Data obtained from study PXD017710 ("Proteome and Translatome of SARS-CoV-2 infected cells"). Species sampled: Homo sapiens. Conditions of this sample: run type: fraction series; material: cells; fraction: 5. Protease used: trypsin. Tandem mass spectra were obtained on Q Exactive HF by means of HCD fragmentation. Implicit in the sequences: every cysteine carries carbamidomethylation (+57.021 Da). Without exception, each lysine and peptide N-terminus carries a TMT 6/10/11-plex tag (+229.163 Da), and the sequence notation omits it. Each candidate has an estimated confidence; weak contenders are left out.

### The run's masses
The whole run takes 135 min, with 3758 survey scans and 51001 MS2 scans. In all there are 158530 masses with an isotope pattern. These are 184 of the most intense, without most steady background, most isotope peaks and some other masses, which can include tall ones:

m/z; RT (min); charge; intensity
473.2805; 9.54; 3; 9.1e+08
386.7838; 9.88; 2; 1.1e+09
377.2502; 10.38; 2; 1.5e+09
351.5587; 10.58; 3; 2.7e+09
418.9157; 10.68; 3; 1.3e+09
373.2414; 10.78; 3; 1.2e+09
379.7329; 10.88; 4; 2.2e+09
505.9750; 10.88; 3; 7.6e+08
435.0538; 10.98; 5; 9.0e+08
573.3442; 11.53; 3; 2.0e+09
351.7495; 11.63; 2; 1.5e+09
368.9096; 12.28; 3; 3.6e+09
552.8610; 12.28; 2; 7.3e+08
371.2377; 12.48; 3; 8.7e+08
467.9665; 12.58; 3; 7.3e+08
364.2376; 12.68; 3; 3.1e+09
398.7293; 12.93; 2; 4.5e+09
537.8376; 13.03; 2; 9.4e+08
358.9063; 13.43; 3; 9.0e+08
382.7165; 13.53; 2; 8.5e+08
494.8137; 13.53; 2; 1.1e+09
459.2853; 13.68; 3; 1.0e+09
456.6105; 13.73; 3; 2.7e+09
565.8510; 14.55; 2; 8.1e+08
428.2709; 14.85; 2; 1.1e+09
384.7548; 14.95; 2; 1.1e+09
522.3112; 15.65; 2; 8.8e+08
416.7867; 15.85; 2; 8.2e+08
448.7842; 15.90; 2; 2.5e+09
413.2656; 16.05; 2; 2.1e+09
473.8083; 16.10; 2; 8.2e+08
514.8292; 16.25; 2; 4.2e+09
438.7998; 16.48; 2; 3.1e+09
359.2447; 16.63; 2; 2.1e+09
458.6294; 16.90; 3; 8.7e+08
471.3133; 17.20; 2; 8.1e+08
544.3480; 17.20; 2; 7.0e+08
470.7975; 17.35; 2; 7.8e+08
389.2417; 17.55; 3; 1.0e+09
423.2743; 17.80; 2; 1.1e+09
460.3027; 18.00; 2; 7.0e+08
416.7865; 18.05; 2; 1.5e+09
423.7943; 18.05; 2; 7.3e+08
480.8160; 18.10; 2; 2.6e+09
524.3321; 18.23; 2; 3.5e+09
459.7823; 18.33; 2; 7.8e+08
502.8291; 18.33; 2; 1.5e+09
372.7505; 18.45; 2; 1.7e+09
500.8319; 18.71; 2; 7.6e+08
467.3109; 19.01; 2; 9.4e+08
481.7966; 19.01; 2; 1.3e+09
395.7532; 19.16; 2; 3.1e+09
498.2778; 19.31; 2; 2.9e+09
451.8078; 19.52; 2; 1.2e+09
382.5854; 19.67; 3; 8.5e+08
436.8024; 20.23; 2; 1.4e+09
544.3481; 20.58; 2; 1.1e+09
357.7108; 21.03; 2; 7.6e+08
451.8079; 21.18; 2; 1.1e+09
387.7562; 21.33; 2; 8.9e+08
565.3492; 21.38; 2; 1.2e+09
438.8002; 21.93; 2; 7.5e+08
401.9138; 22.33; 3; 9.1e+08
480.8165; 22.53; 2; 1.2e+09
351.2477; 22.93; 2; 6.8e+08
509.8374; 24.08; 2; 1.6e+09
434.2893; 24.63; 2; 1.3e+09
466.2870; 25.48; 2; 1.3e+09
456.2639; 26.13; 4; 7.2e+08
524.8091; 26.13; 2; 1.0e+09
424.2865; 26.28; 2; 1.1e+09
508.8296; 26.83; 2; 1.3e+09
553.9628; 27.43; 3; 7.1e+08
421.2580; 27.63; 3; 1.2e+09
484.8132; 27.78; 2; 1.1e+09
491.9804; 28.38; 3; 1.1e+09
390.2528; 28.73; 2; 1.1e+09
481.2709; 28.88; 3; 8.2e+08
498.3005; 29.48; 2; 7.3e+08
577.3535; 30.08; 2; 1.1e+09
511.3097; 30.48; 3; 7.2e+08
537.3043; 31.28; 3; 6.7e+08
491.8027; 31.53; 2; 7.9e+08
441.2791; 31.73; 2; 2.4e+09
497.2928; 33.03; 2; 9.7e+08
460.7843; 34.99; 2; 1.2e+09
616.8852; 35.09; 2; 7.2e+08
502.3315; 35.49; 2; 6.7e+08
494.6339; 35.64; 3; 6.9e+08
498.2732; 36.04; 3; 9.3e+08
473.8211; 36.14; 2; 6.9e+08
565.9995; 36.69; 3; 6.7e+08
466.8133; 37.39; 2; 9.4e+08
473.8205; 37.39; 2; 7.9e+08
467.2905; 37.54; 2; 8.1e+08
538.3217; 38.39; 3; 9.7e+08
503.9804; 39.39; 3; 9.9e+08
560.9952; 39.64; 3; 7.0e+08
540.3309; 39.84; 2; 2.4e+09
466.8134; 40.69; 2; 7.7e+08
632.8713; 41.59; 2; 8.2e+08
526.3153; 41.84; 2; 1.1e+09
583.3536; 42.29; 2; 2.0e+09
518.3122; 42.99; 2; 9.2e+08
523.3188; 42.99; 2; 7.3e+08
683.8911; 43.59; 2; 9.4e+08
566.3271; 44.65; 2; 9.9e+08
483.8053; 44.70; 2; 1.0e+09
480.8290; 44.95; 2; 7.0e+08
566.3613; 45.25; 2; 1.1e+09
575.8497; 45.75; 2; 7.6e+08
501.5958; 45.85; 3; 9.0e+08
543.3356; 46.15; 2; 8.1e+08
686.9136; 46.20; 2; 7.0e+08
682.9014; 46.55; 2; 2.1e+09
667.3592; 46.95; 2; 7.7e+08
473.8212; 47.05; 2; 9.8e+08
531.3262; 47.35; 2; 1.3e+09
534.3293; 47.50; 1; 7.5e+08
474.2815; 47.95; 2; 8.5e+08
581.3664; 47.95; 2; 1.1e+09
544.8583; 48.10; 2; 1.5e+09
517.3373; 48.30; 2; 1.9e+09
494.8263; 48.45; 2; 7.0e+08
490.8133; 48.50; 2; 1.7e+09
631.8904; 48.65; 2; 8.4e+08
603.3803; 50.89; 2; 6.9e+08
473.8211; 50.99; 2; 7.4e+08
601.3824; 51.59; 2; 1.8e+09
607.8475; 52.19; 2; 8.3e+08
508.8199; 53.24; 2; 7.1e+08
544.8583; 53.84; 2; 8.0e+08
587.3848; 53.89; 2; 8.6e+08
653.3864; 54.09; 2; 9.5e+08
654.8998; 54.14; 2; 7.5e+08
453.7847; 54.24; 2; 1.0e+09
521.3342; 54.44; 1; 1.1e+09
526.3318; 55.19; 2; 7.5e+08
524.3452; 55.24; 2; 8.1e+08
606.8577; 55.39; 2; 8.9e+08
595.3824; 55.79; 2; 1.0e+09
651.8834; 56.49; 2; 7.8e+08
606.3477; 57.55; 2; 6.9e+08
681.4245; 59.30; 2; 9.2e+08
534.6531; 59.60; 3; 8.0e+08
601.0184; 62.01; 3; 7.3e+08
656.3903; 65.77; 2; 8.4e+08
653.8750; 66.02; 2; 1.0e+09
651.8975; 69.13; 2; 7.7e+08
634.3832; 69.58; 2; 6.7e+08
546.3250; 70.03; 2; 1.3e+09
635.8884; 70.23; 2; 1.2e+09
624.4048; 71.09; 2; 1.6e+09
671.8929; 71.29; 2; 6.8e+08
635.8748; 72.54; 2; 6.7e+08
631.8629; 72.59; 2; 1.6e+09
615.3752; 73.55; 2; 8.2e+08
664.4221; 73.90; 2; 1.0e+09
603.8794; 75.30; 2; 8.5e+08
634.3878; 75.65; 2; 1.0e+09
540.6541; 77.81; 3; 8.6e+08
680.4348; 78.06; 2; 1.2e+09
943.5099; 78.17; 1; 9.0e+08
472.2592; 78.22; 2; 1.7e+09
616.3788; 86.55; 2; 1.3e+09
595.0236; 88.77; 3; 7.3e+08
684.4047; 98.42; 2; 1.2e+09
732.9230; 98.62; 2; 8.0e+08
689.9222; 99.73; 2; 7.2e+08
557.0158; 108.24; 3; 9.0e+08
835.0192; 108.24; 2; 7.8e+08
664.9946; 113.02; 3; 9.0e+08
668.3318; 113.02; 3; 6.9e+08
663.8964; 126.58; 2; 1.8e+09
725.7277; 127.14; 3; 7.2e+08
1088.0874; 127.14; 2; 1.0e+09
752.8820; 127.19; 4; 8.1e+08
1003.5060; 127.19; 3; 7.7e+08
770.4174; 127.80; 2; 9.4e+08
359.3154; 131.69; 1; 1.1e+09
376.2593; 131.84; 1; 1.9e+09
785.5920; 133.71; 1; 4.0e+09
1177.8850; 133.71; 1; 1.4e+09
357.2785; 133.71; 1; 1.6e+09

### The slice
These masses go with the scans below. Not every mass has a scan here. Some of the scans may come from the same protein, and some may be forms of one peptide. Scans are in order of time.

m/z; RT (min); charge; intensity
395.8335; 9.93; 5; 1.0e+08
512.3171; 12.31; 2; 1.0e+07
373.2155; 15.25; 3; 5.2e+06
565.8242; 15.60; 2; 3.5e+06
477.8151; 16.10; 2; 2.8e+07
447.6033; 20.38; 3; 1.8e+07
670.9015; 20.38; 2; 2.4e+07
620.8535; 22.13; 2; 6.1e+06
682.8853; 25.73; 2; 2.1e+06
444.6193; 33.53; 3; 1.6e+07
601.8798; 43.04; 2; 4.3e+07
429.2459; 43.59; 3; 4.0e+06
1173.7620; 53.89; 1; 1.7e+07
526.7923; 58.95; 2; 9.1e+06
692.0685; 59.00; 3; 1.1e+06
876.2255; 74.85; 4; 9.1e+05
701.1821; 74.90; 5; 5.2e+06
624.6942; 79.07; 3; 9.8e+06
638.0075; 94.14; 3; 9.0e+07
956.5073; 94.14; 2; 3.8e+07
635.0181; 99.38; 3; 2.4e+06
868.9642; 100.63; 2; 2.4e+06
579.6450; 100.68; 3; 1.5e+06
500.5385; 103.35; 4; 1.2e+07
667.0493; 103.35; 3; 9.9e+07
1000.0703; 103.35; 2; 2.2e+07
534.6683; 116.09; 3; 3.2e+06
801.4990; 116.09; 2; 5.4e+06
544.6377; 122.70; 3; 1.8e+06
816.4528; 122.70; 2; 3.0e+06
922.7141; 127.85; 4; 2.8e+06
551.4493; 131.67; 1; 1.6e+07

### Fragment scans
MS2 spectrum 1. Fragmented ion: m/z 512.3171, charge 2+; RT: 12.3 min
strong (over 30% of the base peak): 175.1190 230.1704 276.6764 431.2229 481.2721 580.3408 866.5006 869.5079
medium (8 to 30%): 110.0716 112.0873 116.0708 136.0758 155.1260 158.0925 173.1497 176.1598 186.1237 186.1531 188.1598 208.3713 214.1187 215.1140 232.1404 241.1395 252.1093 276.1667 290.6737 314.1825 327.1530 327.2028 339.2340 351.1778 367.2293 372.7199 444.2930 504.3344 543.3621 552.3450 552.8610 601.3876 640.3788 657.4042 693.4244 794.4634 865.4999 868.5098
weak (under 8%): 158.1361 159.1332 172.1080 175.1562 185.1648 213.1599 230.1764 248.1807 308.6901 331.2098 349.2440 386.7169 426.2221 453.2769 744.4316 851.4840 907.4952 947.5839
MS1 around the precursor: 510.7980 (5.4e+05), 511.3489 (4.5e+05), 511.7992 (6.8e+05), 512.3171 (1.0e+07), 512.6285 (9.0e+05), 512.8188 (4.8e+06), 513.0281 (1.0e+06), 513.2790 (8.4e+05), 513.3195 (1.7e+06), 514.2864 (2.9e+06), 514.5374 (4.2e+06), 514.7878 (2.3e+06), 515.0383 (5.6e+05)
Interpretation: HNVIVGR
Certainty: near certain, 99%
Interpreted peaks:
  110.0716 imm(H)
  112.0873 imm(R-NH3)
  158.0925 y(1)-NH3
  175.1190 y(1)
  215.1140 y(2)-NH3
  230.1704 intact tag
  232.1404 y(2)
  314.1825 y(3)-NH3
  327.2028 int NVI
  331.2098 y(3)
  339.2340 a(1)
  367.2293 b(1)
  444.2930 y(4)
  453.2769 a(2)
  481.2721 b(2)
  543.3621 y(5)
  552.3450 a(3)
  580.3408 b(3)
  640.3788 y(6)-NH3
  657.4042 y(6)
  693.4244 b(4)

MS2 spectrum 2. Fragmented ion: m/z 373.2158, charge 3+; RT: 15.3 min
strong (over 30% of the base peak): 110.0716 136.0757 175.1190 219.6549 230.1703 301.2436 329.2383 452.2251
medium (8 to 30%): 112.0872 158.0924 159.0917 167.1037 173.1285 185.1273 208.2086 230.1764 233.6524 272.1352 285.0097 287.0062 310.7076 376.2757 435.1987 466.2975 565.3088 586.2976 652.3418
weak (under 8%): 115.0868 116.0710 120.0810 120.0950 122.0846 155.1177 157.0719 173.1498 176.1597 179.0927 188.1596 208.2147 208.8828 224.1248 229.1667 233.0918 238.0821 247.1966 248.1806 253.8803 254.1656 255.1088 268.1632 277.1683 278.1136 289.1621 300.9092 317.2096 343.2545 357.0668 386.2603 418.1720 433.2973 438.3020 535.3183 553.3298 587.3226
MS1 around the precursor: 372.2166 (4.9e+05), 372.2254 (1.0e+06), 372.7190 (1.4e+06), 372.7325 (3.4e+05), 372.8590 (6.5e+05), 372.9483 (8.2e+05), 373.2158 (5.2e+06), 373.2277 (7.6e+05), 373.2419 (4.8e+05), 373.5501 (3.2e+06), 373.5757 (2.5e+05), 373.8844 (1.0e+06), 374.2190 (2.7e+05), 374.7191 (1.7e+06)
Interpretation: VHSIYNR
Certainty: near certain, 99%
Interpreted peaks:
  110.0716 imm(H)
  112.0872 imm(R-NH3)
  136.0757 imm(Y)
  158.0924 y(1)-NH3
  175.1190 y(1)
  230.1703 intact tag
  233.6524 b(2)^2+
  268.1632 b(3)-H2O^2+
  272.1352 y(2)-NH3
  277.1683 b(3)^2+
  278.1136 int YN
  289.1621 y(2)
  301.2436 a(1)
  329.2383 b(1)
  435.1987 y(3)-NH3
  438.3020 a(2)
  452.2251 y(3)
  466.2975 b(2)
  535.3183 b(3)-H2O
  553.3298 b(3)
  565.3088 y(4)
  652.3418 y(5)

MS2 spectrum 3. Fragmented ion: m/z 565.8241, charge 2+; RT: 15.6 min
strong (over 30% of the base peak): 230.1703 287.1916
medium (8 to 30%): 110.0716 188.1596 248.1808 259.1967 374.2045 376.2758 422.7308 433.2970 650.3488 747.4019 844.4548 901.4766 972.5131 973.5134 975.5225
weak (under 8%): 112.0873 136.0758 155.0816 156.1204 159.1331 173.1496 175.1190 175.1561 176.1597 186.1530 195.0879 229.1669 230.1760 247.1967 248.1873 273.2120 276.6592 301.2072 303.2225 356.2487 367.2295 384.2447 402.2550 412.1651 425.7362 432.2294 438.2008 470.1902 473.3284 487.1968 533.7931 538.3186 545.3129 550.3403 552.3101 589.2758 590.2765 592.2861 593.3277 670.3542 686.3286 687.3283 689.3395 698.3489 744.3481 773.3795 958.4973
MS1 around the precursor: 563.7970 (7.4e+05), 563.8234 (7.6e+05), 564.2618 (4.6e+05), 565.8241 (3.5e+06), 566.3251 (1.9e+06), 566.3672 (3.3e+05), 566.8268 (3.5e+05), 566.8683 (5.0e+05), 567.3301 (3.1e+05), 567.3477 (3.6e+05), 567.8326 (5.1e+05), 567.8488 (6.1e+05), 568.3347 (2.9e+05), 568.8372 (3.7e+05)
Interpretation: GPPGCGK
Certainty: near certain, 99%
Interpreted peaks:
  230.1703 intact tag
  259.1967 a(1)
  287.1916 b(1)
  356.2487 a(2)
  374.2045 y(5)^2+
  376.2758 y(1)
  384.2447 b(2)
  412.1651 int PPGC
  422.7308 y(6)^2+
  433.2970 y(2)
  538.3186 b(4)
  593.3277 y(3)
  650.3488 y(4)
  670.3542 a(5)
  698.3489 b(5)
  747.4019 y(5)
  844.4548 y(6)

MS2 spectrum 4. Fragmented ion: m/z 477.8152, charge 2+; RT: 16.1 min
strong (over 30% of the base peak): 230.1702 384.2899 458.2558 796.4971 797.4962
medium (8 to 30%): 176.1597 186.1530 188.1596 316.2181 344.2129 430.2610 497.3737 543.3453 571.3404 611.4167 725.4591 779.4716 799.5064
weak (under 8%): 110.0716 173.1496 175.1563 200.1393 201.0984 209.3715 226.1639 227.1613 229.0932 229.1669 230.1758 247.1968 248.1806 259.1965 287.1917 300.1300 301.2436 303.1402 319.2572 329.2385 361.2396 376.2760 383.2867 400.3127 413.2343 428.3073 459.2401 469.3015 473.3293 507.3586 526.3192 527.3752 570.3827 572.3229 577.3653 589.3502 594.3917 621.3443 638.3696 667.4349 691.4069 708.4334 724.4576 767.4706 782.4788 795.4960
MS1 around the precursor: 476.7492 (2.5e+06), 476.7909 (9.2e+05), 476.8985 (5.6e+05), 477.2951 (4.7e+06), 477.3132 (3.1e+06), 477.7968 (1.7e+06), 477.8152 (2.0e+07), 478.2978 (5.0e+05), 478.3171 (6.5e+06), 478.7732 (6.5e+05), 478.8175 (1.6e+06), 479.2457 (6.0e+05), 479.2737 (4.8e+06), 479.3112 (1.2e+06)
Interpretation: unidentified

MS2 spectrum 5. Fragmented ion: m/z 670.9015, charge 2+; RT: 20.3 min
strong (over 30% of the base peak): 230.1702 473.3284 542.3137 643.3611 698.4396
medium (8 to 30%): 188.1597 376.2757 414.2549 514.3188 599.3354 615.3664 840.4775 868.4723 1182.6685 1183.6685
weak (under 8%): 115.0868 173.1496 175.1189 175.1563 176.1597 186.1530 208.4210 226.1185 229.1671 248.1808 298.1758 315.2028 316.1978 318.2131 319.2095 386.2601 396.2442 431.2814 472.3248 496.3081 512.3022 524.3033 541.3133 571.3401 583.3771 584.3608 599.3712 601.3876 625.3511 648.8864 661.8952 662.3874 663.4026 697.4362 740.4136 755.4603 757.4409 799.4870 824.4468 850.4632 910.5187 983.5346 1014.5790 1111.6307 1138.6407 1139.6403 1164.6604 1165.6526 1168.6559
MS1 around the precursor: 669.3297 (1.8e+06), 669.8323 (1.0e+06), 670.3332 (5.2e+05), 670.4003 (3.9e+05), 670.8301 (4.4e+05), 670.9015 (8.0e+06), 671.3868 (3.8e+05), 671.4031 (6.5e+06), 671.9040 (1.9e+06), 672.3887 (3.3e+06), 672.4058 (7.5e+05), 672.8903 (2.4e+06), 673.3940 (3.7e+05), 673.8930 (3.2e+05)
Interpretation: PSQTPQPK
Certainty: near certain, 99%
Interpreted peaks:
  226.1185 int PQ
  230.1702 intact tag
  376.2757 y(1)
  386.2601 a(2)
  396.2442 b(2)-H2O
  414.2549 b(2)
  473.3284 y(2)
  514.3188 a(3)
  524.3033 b(3)-H2O
  542.3137 b(3)
  583.3771 y(3)-H2O
  584.3608 y(3)-NH3
  601.3876 y(3)
  615.3664 a(4)
  625.3511 b(4)-H2O
  643.3611 b(4)
  661.8952 p-H2O^2+
  662.3874 p-NH3^2+
  698.4396 y(4)
  740.4136 b(5)
  799.4870 y(5)
  840.4775 a(6)
  850.4632 b(6)-H2O
  868.4723 b(6)
  910.5187 y(6)-NH3
  1014.5790 y(7)

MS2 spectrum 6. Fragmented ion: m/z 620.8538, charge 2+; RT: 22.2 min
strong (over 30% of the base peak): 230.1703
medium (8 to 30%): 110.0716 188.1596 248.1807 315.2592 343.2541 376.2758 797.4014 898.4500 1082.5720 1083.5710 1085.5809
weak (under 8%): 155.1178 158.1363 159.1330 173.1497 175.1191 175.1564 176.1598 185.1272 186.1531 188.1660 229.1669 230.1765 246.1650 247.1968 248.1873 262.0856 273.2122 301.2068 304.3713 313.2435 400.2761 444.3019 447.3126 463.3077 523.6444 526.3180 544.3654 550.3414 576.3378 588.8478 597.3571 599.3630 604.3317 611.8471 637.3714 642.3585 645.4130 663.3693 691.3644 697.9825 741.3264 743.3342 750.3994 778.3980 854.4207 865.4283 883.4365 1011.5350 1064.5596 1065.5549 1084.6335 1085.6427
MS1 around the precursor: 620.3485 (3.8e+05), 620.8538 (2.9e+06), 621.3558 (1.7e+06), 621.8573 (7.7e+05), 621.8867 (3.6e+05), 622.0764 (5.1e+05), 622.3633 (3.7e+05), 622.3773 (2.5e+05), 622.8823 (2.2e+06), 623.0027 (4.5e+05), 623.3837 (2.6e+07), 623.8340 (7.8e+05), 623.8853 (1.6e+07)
Interpretation: LTCSSSK
Certainty: very likely, 90%
Also possible: ITCSSSK - long shot, 5%
Interpreted peaks (top candidate):
  230.1703 intact tag
  315.2592 a(1)
  343.2541 b(1)
  376.2758 y(1)
  444.3019 b(2)
  463.3077 y(2)
  550.3414 y(3)
  576.3378 a(3)
  604.3317 b(3)
  611.8471 p-H2O^2+
  637.3714 y(4)
  663.3693 a(4)
  691.3644 b(4)
  750.3994 a(5)
  778.3980 b(5)
  797.4014 y(5)
  865.4283 b(6)
  898.4500 y(6)

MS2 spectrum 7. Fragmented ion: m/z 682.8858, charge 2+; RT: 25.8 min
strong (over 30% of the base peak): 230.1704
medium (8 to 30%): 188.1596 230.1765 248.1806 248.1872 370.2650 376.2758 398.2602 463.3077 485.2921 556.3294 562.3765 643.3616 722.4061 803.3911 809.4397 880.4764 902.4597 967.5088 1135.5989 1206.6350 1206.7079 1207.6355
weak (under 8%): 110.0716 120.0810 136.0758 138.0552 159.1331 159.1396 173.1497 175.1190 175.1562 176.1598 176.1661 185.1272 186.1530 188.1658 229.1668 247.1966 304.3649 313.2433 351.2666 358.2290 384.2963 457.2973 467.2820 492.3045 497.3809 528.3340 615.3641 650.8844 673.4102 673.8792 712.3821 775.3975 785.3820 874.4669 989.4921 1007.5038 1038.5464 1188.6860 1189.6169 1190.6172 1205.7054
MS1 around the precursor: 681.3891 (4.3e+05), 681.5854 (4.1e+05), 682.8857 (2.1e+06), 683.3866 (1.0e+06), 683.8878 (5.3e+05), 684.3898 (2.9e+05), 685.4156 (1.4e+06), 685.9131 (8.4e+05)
Interpretation: PASASCVSK
Certainty: near certain, 99%
Interpreted peaks:
  230.1704 intact tag
  370.2650 a(2)
  376.2758 y(1)
  398.2602 b(2)
  457.2973 a(3)
  463.3077 y(2)
  467.2820 b(3)-H2O
  485.2921 b(3)
  528.3340 a(4)
  556.3294 b(4)
  562.3765 y(3)
  615.3641 a(5)
  643.3616 b(5)
  673.8792 p-H2O^2+
  722.4061 y(4)
  775.3975 a(6)
  785.3820 b(6)-H2O
  803.3911 b(6)
  809.4397 y(5)
  874.4669 a(7)
  880.4764 y(6)
  902.4597 b(7)
  967.5088 y(7)
  989.4921 b(8)
  1038.5464 y(8)

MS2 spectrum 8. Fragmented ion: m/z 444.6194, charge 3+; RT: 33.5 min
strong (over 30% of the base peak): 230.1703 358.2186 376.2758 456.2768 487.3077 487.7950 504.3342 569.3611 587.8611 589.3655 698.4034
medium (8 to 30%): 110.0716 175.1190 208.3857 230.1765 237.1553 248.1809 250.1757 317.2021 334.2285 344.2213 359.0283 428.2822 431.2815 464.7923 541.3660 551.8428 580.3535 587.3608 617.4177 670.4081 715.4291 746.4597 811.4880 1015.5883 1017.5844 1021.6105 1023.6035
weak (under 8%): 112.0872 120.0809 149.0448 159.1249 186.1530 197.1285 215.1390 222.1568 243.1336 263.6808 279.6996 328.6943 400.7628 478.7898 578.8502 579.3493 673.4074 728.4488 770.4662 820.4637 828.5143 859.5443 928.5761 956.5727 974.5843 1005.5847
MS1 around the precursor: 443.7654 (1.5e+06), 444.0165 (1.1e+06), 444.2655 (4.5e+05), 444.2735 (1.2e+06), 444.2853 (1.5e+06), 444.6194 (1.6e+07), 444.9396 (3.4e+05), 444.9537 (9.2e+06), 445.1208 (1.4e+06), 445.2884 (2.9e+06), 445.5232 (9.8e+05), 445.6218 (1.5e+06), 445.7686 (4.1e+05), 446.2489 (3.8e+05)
Interpretation: SRLELQK
Certainty: near certain, 99%
Interpreted peaks:
  112.0872 imm(R-NH3)
  215.1390 int LE-CO
  230.1703 intact tag
  237.1553 b(2)^2+
  243.1336 int LE
  317.2021 b(1)
  358.2186 b(4)^2+
  376.2758 y(1)
  456.2768 b(2)-NH3
  478.7898 b(6)^2+
  487.3077 y(2)-NH3
  504.3342 y(2)
  569.3611 b(3)-NH3
  617.4177 y(3)
  698.4034 b(4)-NH3
  715.4291 b(4)
  728.4488 y(4)-H2O
  746.4597 y(4)
  811.4880 b(5)-NH3
  828.5143 b(5)
  859.5443 y(5)
  928.5761 a(6)
  956.5727 b(6)

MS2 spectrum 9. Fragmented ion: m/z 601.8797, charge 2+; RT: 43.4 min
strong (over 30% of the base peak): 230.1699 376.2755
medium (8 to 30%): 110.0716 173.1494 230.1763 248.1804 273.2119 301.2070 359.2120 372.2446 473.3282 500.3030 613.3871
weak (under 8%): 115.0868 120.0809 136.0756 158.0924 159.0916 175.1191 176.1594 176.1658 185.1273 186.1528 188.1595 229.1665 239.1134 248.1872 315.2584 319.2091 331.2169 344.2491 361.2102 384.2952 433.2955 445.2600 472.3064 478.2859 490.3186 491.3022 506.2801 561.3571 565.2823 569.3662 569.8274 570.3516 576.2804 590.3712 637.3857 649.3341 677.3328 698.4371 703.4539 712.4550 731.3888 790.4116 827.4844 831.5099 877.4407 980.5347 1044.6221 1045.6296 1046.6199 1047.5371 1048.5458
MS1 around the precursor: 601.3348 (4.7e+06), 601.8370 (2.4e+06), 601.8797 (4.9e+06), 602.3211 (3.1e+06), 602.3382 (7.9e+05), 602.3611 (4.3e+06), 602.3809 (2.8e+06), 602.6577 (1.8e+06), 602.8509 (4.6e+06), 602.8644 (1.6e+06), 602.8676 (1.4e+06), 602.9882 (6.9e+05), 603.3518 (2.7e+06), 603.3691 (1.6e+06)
Interpretation: AAQLVDK
Certainty: near certain, 99%
Interpreted peaks:
  230.1699 intact tag
  273.2119 a(1)
  301.2070 b(1)
  344.2491 a(2)
  372.2446 b(2)
  376.2755 y(1)
  472.3064 a(3)
  491.3022 y(2)
  500.3030 b(3)
  590.3712 y(3)
  613.3871 b(4)
  703.4539 y(4)
  712.4550 b(5)
  827.4844 b(6)
  831.5099 y(5)

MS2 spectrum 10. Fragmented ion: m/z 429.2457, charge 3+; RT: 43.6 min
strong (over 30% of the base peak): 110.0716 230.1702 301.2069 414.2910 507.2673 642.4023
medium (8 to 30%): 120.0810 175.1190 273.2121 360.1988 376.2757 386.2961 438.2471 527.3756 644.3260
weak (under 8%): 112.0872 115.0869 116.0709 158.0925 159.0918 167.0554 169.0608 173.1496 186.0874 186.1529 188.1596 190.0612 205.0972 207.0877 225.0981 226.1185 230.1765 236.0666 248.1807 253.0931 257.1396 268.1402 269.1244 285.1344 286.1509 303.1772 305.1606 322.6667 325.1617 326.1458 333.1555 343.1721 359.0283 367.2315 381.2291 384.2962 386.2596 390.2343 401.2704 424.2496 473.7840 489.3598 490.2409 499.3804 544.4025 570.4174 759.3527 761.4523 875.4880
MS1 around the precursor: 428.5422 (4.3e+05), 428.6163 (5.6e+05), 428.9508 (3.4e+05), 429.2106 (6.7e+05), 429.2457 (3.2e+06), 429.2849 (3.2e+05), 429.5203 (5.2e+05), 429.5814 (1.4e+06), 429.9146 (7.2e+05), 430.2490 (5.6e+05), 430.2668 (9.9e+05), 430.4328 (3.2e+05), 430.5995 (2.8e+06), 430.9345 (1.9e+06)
Interpretation: AIIDHFGQR
Certainty: near certain, 99%
Interpreted peaks:
  110.0716 imm(H)
  112.0872 imm(R-NH3)
  120.0810 imm(F)
  158.0925 y(1)-NH3
  175.1190 y(1)
  186.0874 int GQ
  205.0972 int FG
  225.0981 int DH-CO
  230.1702 intact tag
  253.0931 int DH
  257.1396 int HF-CO
  273.2121 a(1)
  285.1344 int HF
  286.1509 y(2)-NH3
  301.2069 b(1)
  303.1772 y(2)
  322.6667 y(5)^2+
  333.1555 int FGQ
  343.1721 y(3)-NH3
  360.1988 y(3)
  381.2291 b(5)-H2O^2+
  386.2961 a(2)
  390.2343 b(5)^2+
  414.2910 b(2)
  490.2409 y(4)-NH3
  499.3804 a(3)
  507.2673 y(4)
  527.3756 b(3)
  642.4023 b(4)
  644.3260 y(5)
  759.3527 y(6)
  761.4523 b(5)-H2O

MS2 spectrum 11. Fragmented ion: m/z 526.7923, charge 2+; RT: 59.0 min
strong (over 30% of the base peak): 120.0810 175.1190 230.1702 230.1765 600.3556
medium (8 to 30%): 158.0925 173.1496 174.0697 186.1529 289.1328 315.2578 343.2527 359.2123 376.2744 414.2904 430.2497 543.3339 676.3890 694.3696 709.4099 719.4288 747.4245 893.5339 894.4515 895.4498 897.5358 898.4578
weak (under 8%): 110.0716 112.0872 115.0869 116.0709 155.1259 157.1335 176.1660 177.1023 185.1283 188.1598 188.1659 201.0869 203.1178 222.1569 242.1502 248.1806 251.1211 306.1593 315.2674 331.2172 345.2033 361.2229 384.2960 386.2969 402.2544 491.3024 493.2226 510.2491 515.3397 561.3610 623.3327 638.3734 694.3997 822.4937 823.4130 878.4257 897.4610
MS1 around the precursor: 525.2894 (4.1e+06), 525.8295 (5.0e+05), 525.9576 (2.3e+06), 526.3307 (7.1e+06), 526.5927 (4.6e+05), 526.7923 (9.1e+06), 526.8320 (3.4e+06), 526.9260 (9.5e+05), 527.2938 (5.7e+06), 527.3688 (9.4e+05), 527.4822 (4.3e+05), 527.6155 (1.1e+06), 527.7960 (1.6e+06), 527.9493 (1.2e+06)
Interpretation: EALGFMR
Certainty: near certain, 99%
Interpreted peaks:
  112.0872 imm(R-NH3)
  120.0810 imm(F)
  158.0925 y(1)-NH3
  175.1190 y(1)
  230.1702 intact tag
  242.1502 int ALG
  289.1328 y(2)-NH3
  306.1593 y(2)
  331.2172 a(1)
  359.2123 b(1)
  402.2544 a(2)
  430.2497 b(2)
  493.2226 y(4)-NH3
  510.2491 y(4)
  515.3397 a(3)
  543.3339 b(3)
  600.3556 b(4)
  623.3327 y(5)
  694.3696 y(6)
  719.4288 a(5)
  747.4245 b(5)

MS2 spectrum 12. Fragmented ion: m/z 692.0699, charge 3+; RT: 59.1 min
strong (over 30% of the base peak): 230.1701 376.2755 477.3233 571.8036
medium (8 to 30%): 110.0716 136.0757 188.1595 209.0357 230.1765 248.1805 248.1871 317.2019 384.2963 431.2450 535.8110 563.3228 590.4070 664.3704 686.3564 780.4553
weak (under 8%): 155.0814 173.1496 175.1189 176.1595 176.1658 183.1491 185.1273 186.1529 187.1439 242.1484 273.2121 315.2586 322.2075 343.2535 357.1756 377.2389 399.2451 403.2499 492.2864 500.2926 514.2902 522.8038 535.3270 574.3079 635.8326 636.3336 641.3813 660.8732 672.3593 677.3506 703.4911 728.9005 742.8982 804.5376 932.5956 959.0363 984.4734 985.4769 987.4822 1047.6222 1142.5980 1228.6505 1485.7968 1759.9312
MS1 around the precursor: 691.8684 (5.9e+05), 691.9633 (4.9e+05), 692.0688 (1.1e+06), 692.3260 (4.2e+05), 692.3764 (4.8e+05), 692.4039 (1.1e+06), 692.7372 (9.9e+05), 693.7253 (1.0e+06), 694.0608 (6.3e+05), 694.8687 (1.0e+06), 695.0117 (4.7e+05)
Interpretation: SNPLRTEDQTLITK
Certainty: near certain, 99%
Interpreted peaks:
  230.1701 intact tag
  317.2019 b(1)
  376.2755 y(1)
  399.2451 b(5)^2+
  403.2499 a(2)
  431.2450 b(2)
  477.3233 y(2)
  514.2902 b(7)^2+
  571.8036 b(8)^2+
  590.4070 y(3)
  635.8326 b(9)^2+
  636.3336 b(9)^2+ 13C
  641.3813 b(4)
  677.3506 b(10)-H2O^2+
  686.3564 b(10)^2+
  703.4911 y(4)
  742.8982 b(11)^2+
  780.4553 b(5)-NH3
  804.5376 y(5)
  932.5956 y(6)
  1047.6222 y(7)
  1142.5980 b(8)

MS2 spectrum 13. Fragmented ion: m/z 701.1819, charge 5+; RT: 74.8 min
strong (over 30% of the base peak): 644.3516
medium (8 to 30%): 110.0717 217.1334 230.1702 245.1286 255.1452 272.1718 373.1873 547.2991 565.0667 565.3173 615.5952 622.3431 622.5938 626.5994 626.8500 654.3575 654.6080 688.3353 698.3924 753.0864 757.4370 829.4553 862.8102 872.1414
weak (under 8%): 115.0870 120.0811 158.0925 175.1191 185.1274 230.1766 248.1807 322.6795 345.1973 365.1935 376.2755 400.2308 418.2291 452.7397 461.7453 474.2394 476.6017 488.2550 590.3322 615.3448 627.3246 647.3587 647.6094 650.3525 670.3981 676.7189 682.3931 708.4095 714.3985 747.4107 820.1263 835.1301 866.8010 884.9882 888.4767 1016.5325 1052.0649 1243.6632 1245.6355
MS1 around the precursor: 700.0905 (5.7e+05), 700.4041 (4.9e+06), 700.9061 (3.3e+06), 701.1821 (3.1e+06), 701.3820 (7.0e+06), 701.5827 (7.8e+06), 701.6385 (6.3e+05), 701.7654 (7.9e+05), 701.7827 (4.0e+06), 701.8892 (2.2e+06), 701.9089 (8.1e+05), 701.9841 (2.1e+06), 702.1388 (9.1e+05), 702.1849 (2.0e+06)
Interpretation: DEVDRKPEYPKPDTQQMIPFQPR
Certainty: near certain, 99%
Interpreted peaks:
  120.0811 imm(F)
  158.0925 y(1)-NH3
  175.1191 y(1)
  217.1334 int PF-CO
  230.1702 intact tag
  245.1286 int PF
  255.1452 y(2)-NH3
  272.1718 y(2)
  322.6795 y(5)^2+
  345.1973 b(1)
  373.1873 int PFQ
  400.2308 y(3)
  474.2394 b(2)
  476.6017 b(8)^3+
  547.2991 y(4)
  627.3246 y(5)-NH3
  644.3516 y(5)
  682.3931 b(11)^3+
  688.3353 b(4)
  714.3985 b(8)^2+
  753.0864 b(13)^3+
  757.4370 y(6)
  829.4553 b(15)^3+
  872.1414 b(16)^3+
  888.4767 y(7)
  1016.5325 y(8)
  1245.6355 y(10)

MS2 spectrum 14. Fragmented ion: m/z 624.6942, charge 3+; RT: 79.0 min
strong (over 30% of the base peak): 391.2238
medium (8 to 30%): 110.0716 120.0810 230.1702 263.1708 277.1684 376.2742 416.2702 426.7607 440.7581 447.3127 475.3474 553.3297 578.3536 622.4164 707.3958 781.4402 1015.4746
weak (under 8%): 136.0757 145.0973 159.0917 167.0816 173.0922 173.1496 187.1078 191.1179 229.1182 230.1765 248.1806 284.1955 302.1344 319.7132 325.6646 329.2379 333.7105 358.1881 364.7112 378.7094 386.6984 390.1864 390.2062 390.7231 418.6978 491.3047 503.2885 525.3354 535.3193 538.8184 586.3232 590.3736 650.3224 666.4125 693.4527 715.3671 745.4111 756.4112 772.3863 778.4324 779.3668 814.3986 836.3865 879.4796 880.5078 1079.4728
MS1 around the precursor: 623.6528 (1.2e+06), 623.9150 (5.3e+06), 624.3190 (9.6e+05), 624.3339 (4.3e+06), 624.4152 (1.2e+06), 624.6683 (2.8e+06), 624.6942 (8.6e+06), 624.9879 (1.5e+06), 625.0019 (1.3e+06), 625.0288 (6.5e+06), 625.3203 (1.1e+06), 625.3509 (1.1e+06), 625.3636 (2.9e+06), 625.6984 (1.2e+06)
Interpretation: VSHIDVITAEMAK
Certainty: near certain, 99%
Interpreted peaks:
  110.0716 imm(H)
  145.0973 int TA-CO
  173.0922 int TA
  229.1182 int ID
  230.1702 intact tag
  277.1684 b(3)^2+
  302.1344 int TAE
  329.2379 b(1)
  333.7105 b(4)^2+
  376.2742 y(1)
  391.2238 b(5)^2+
  416.2702 b(2)
  440.7581 b(6)^2+
  447.3127 y(2)
  525.3354 a(3)
  535.3193 b(3)-H2O
  538.8184 b(8)-H2O^2+
  553.3297 b(3)
  578.3536 y(3)
  666.4125 b(4)
  707.3958 y(4)
  778.4324 y(5)
  781.4402 b(5)
  879.4796 y(6)
  880.5078 b(6)

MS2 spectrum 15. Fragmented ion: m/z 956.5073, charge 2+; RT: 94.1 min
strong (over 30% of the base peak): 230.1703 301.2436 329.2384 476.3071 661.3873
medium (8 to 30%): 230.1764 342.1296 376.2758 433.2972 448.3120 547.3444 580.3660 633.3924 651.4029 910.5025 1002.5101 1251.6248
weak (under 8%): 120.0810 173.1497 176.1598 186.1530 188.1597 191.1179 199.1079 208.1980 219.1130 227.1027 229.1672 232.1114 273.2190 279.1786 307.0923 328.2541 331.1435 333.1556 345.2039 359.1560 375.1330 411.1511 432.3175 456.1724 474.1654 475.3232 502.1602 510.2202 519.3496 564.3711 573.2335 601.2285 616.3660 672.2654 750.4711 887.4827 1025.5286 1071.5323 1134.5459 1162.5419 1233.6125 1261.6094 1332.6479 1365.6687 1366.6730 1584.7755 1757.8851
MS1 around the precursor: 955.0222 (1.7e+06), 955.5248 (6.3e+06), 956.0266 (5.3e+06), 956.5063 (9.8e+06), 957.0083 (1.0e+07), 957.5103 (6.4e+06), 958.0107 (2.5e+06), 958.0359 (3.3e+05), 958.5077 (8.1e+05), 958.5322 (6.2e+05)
Interpretation: VFANPEDCVAFGK
Certainty: near certain, 99%
Interpreted peaks:
  120.0810 imm(F)
  191.1179 int FA-CO
  199.1079 int PE-CO
  219.1130 int FA
  227.1027 int PE
  230.1703 intact tag
  301.2436 a(1)
  329.2384 b(1)
  331.1435 int CVA
  333.1556 int FAN
  342.1296 int PED
  375.1330 int DCV
  376.2758 y(1)
  433.2972 y(2)
  448.3120 a(2)
  456.1724 int NPED
  476.3071 b(2)
  502.1602 int PEDC
  519.3496 a(3)
  547.3444 b(3)
  580.3660 y(3)
  601.2285 int PEDCV
  633.3924 y(4)-H2O
  651.4029 y(4)
  661.3873 b(4)
  672.2654 int PEDCVA
  750.4711 y(5)
  887.4827 b(6)
  910.5025 y(6)
  1002.5101 b(7)
  1025.5286 y(7)
  1134.5459 a(8)
  1162.5419 b(8)
  1233.6125 y(9)-H2O
  1251.6248 y(9)
  1261.6094 b(9)
  1332.6479 b(10)
  1365.6687 y(10)
  1366.6730 y(10) 13C

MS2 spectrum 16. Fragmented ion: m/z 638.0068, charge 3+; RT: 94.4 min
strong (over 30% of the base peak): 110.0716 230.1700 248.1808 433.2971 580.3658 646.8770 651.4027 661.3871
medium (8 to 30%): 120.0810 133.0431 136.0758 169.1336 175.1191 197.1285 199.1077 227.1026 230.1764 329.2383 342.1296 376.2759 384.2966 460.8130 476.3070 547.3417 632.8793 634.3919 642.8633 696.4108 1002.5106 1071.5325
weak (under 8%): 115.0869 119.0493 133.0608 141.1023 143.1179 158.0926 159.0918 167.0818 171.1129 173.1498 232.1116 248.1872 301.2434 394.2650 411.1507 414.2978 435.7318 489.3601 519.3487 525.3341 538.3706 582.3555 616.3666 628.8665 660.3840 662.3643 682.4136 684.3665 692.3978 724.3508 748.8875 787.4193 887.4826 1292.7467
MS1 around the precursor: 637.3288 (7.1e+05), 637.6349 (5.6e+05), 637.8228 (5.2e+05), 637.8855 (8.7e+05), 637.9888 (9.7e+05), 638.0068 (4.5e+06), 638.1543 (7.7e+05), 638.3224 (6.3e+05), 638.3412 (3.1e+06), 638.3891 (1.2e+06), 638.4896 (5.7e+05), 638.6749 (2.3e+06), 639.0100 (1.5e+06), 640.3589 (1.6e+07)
Same neutral mass as scan 15, in a different charge state and at about the same time. Shared peaks include scan 15's b(3), b(4), b(6), b(7), y(1), y(2), y(3) and y(4).
Interpretation: VFANPEDCVAFGK
Certainty: near certain, 99%
Interpreted peaks:
  120.0810 imm(F)
  133.0431 imm(C(cam))
  230.1700 intact tag
  301.2434 a(1)
  329.2383 b(1)
  342.1296 int PED
  376.2759 y(1)
  433.2971 y(2)
  476.3070 b(2)
  519.3487 a(3)
  547.3417 b(3)
  580.3658 y(3)
  651.4027 y(4)
  661.3871 b(4)
  887.4826 b(6)
  1002.5106 b(7)

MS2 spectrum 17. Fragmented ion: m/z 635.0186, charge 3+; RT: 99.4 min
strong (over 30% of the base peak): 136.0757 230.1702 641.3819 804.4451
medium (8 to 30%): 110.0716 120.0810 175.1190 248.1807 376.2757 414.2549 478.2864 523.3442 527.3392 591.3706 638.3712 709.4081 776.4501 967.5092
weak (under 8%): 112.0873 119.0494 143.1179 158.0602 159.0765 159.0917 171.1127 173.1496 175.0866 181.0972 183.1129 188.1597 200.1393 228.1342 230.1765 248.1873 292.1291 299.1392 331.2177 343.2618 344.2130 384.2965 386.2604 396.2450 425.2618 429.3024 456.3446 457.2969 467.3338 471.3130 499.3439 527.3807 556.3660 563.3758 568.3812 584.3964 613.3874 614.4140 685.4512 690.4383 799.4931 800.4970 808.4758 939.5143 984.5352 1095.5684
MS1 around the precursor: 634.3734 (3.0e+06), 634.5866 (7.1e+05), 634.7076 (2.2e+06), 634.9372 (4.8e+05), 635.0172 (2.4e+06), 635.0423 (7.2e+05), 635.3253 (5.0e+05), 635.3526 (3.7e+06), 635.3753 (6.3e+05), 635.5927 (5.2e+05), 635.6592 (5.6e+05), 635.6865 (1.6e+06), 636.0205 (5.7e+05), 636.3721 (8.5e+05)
Interpretation: PSINYYQVADFK
Certainty: near certain, 99%
Interpreted peaks:
  120.0810 imm(F)
  136.0757 imm(Y)
  143.1179 int VA-CO
  171.1127 int VA
  200.1393 int IN-CO
  228.1342 int IN
  230.1702 intact tag
  292.1291 int YQ
  376.2757 y(1)
  386.2604 a(2)
  396.2450 b(2)-H2O
  414.2549 b(2)
  499.3439 a(3)
  523.3442 y(2)
  527.3392 b(3)
  613.3874 a(4)
  638.3712 y(3)
  641.3819 b(4)
  709.4081 y(4)
  776.4501 a(5)
  804.4451 b(5)
  808.4758 y(5)
  939.5143 a(6)
  967.5092 b(6)
  1095.5684 b(7)

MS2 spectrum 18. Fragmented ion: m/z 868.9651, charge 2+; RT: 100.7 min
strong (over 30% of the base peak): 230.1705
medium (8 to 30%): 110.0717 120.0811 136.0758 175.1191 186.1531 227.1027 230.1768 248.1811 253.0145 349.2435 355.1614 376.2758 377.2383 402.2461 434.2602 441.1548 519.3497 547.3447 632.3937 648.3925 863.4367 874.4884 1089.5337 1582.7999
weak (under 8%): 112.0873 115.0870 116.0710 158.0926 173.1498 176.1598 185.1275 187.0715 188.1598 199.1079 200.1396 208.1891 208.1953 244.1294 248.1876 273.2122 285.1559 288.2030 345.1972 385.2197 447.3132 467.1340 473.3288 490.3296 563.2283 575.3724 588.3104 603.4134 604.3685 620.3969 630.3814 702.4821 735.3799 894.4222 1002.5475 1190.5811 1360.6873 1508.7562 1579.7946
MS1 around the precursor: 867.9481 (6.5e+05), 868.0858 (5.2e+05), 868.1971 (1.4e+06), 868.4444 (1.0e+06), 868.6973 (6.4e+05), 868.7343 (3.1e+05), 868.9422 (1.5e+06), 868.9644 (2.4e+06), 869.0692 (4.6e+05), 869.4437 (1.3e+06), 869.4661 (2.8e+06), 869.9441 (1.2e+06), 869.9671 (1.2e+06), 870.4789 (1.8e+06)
Interpretation: FGLTPEQFGENLR
Certainty: near certain, 99%
Interpreted peaks:
  112.0873 imm(R-NH3)
  120.0811 imm(F)
  158.0926 y(1)-NH3
  175.1191 y(1)
  230.1705 intact tag
  288.2030 y(2)
  349.2435 a(1)
  355.1614 int PEQ
  377.2383 b(1)
  385.2197 y(3)-NH3
  402.2461 y(3)
  434.2602 b(2)
  519.3497 a(3)
  547.3447 b(3)
  588.3104 y(5)
  620.3969 a(4)
  630.3814 b(4)-H2O
  648.3925 b(4)
  735.3799 y(6)
  863.4367 y(7)
  874.4884 b(6)
  1002.5475 b(7)
  1089.5337 y(9)
  1190.5811 y(10)
  1360.6873 y(12)

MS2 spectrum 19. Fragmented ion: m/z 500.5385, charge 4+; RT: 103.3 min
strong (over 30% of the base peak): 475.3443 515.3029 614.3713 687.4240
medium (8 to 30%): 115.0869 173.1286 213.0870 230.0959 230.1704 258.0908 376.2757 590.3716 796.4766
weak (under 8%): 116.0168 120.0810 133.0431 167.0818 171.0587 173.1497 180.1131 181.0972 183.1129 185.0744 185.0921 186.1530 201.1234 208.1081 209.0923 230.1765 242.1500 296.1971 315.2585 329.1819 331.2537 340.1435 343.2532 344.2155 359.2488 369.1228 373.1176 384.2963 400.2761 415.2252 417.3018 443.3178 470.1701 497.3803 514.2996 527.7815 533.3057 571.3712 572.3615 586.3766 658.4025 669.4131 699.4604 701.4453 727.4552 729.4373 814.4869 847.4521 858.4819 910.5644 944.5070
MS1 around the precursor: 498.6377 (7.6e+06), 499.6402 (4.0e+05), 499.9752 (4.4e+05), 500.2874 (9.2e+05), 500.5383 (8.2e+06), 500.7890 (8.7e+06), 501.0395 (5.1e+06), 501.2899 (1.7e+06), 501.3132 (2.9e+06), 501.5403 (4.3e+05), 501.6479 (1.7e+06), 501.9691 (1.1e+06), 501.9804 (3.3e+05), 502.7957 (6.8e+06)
Interpretation: LGDVISIQPCPDVK
Certainty: near certain, 99%
Interpreted peaks:
  133.0431 imm(C(cam))
  173.1286 int IS-CO
  183.1129 int IS-H2O
  185.0921 int PD-CO
  201.1234 int IS
  213.0870 int PD
  230.0959 int PC-CO
  230.1704 intact tag
  242.1500 int IQ
  258.0908 int PC
  315.2585 a(1)
  329.1819 int SIQ
  343.2532 b(1)
  344.2155 y(4)^2+
  359.2488 y(1)-NH3
  373.1176 int CPD
  376.2757 y(1)
  400.2761 b(2)
  415.2252 y(5)-H2O^2+
  470.1701 int PCPD
  475.3443 y(2)
  515.3029 b(3)
  527.7815 y(7)-H2O^2+
  572.3615 y(3)-H2O
  586.3766 a(4)
  590.3716 y(3)
  614.3713 b(4)
  669.4131 y(4)-H2O
  687.4240 y(4)
  699.4604 a(5)
  727.4552 b(5)
  796.4766 b(6)-H2O
  814.4869 b(6)
  847.4521 y(5)
  944.5070 y(6)

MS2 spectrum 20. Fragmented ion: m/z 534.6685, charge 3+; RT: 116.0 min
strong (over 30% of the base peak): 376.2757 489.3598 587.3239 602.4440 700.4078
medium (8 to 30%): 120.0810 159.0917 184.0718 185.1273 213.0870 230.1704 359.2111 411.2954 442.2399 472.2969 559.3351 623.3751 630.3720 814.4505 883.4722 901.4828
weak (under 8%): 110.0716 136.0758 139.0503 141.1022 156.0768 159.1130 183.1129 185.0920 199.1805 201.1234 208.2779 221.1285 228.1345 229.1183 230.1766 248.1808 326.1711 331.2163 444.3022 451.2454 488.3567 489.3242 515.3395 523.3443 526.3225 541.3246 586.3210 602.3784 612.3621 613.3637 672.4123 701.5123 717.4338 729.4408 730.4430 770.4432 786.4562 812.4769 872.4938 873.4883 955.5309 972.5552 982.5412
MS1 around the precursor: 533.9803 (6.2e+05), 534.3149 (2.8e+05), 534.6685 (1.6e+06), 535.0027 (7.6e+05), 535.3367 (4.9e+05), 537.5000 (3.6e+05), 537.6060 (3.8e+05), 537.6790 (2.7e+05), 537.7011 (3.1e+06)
Interpretation: ELDLNSVLLK
Certainty: near certain, 99%
Interpreted peaks:
  201.1234 int LD-CO
  228.1345 int LN
  229.1183 int LD
  230.1704 intact tag
  331.2163 a(1)
  359.2111 b(1)
  376.2757 y(1)
  444.3022 a(2)
  472.2969 b(2)
  489.3598 y(2)
  587.3239 b(3)
  602.4440 y(3)
  672.4123 a(4)
  700.4078 b(4)
  701.5123 y(4)
  786.4562 a(5)
  814.4505 b(5)
  873.4883 a(6)
  883.4722 b(6)-H2O
  901.4828 b(6)
  982.5412 b(7)-H2O

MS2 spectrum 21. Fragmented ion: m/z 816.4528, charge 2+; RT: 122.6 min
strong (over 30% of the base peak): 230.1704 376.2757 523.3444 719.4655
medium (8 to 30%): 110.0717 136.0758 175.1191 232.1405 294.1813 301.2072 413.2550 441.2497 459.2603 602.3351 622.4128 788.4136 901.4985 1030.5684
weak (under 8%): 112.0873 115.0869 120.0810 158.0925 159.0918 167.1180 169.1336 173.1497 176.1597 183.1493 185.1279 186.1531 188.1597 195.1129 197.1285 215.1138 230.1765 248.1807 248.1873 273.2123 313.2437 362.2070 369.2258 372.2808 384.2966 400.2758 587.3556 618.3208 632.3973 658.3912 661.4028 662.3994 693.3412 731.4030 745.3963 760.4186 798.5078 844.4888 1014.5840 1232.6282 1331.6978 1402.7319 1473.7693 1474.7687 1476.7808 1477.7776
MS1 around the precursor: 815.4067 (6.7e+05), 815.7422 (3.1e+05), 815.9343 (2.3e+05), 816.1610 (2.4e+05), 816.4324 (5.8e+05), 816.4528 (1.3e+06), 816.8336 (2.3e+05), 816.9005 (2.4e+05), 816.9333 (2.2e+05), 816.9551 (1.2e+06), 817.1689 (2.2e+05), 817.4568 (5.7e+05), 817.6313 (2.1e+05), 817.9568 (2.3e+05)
Interpretation: AVSDWLIASVEGR
Certainty: near certain, 99%
Interpreted peaks:
  112.0873 imm(R-NH3)
  158.0925 y(1)-NH3
  159.0918 imm(W)
  175.1191 y(1)
  215.1138 y(2)-NH3
  230.1704 intact tag
  232.1405 y(2)
  273.2123 a(1)
  301.2072 b(1)
  372.2808 a(2)
  400.2758 b(2)
  413.2550 int WLI
  602.3351 b(4)
  618.3208 y(6)
  731.4030 y(7)
  760.4186 a(5)
  788.4136 b(5)
  844.4888 y(8)
  901.4985 b(6)
  1014.5840 b(7)
  1030.5684 y(9)
  1232.6282 y(11)
  1331.6978 y(12)

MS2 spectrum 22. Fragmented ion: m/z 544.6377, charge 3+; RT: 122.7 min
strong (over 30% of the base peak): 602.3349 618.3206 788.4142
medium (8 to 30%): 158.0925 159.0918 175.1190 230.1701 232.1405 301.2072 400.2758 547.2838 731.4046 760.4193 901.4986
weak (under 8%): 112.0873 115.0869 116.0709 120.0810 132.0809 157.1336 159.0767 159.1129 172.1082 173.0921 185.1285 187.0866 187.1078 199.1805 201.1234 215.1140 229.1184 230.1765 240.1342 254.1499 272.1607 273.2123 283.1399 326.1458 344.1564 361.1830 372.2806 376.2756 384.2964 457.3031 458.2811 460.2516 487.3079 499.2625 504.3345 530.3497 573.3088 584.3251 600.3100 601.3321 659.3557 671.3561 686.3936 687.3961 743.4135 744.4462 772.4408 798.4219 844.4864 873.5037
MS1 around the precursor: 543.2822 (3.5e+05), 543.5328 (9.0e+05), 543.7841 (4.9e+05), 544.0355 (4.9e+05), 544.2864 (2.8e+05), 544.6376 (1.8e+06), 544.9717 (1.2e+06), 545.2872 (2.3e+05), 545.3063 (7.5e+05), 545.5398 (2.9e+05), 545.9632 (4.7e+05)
Same neutral mass as scan 21, in a different charge state and at about the same time. Shared peaks include that scan's b(4), b(5), b(6), y(1), y(2), y(6), y(7) and y(8).
Interpretation: AVSDWLIASVEGR
Certainty: near certain, 99%
Interpreted peaks:
  112.0873 imm(R-NH3)
  157.1336 int IA-CO
  158.0925 y(1)-NH3
  159.0767 int AS
  159.0918 imm(W)
  159.1129 int VS-CO
  175.1190 y(1)
  185.1285 int IA
  187.1078 int VS
  201.1234 int VE-CO
  215.1140 y(2)-NH3
  229.1184 int VE
  230.1701 intact tag
  232.1405 y(2)
  254.1499 int IAS-H2O
  272.1607 int IAS
  273.2123 a(1)
  301.2072 b(1)
  344.1564 y(3)-NH3
  361.1830 y(3)
  372.2806 a(2)
  400.2758 b(2)
  460.2516 y(4)
  487.3079 b(3)
  547.2838 y(5)
  584.3251 b(4)-H2O
  600.3100 y(6)-H2O
  602.3349 b(4)
  618.3206 y(6)
  731.4046 y(7)
  760.4193 a(5)
  788.4142 b(5)
  844.4864 y(8)
  873.5037 a(6)
  901.4986 b(6)

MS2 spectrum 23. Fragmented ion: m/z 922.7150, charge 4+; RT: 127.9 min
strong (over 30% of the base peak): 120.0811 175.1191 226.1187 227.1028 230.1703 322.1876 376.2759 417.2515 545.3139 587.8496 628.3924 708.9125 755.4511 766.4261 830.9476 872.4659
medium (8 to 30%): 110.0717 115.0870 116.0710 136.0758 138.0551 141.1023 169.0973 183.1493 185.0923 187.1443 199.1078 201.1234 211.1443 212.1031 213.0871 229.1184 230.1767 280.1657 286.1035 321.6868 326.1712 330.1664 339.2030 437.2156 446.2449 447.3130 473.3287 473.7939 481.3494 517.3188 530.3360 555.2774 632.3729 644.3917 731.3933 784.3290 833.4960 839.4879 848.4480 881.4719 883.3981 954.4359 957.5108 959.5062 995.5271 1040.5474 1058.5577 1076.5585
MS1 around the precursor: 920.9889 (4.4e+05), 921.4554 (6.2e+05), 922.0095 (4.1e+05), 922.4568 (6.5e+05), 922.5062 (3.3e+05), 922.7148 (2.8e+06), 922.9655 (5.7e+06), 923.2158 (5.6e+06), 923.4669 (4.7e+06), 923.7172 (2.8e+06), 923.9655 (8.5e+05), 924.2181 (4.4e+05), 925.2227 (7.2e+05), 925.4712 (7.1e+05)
Interpretation: KMDLIDLEDETIDAEVMNSLAVTMDDFR
Certainty: near certain, 99%
Interpreted peaks:
  120.0811 imm(F)
  175.1191 y(1)
  201.1234 int SL
  229.1184 int DL
  230.1703 intact tag
  322.1876 y(2)
  330.1664 int TID
  417.2515 b(3)^2+
  437.2156 y(3)
  473.7939 b(4)^2+
  530.3360 b(5)^2+
  587.8496 b(6)^2+
  644.3917 b(7)^2+
  708.9125 b(8)^2+
  766.4261 b(9)^2+
  784.3290 y(6)
  830.9476 b(10)^2+
  833.4960 b(3)
  872.4659 b(11)-H2O^2+
  881.4719 b(11)^2+
  883.3981 y(7)
  954.4359 y(8)
  995.5271 b(13)^2+

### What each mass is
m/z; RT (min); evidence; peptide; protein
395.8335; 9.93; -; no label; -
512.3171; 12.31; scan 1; HNVIVGR; SMC3
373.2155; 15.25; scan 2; VHSIYNR; CSTF3
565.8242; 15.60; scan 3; GPPGCGK; VCP (or a close relative)
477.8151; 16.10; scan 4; no label; -
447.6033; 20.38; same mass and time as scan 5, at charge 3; PSQTPQPK; REEP6
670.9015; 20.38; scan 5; PSQTPQPK; REEP6
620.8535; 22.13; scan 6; LTCSSSK; CHML (or a close relative)
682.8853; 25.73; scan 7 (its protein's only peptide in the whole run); PASASCVSK; FGD4 (rests on one peptide)
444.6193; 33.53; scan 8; SRLELQK; SMC3
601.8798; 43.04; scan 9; AAQLVDK; NCLN
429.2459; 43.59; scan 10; AIIDHFGQR; CHML
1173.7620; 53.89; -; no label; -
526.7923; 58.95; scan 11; EALGFMR; SUPT6H
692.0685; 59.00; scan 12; SNPLRTEDQTLITK; CSTF3
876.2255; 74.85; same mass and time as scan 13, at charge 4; DEVDRKPEYPKPDTQQMIPFQPR; CSTF3
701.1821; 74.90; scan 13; DEVDRKPEYPKPDTQQMIPFQPR; CSTF3
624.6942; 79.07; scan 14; VSHIDVITAEMAK; SMC3
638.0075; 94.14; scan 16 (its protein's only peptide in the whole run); VFANPEDCVAFGK; MGST1 (rests on one peptide)
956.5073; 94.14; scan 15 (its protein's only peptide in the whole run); VFANPEDCVAFGK; MGST1 (rests on one peptide)
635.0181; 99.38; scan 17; PSINYYQVADFK; RNASET2
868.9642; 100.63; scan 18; FGLTPEQFGENLR; SUPT6H
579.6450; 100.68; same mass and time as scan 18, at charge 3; FGLTPEQFGENLR; SUPT6H
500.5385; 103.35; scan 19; LGDVISIQPCPDVK; VCP
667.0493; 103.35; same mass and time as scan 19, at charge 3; LGDVISIQPCPDVK; VCP
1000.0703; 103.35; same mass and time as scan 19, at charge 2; LGDVISIQPCPDVK; VCP
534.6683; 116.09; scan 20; ELDLNSVLLK; RNASET2
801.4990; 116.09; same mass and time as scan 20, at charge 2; ELDLNSVLLK; RNASET2
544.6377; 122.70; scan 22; AVSDWLIASVEGR; NCLN
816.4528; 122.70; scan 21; AVSDWLIASVEGR; NCLN
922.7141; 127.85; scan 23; KMDLIDLEDETIDAEVMNSLAVTMDDFR; VCP
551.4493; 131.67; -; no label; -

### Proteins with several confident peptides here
- Scans 1, 8 and 14: 3 peptides of Structural maintenance of chromosomes protein 3 (SMC3, Q9UQE7). These scans cover residues 27-33, 674-680 and 1195-1207 of its 1217 residues.
- Scans 2, 12 and 13: 3 peptides of Cleavage stimulation factor subunit 3 (CSTF3, Q12996). These scans cover residues 261-274, 359-365 and 573-595 of its 717 residues.
- Scans 3, 19 and 23: 3 peptides of Transitional endoplasmic reticulum ATPase (VCP, P55072). These scans cover residues 96-109, 426-453 and 518-524 of its 806 residues. 1 of the peptides could also come from a close relative.
- Scans 6 and 10: 2 peptides of Rab proteins geranylgeranyltransferase component A 2 (CHML, P26374). These scans cover residues 420-428 and 510-516 of its 656 residues. 1 of the peptides could also come from a close relative.
- Scans 9, 21 and 22: 2 peptides of BOS complex subunit NCLN (NCLN, Q969V3). These scans cover residues 195-207 and 465-471 of its 563 residues.
- Scans 11 and 18: 2 peptides of Transcription elongation factor SPT6 (SUPT6H, Q7KZ85). These scans cover residues 361-367 and 539-551 of its 1726 residues.
- Scans 17 and 20: 2 peptides of Ribonuclease T2 (RNASET2, O00584). These scans cover residues 144-153 and 158-169 of its 256 residues.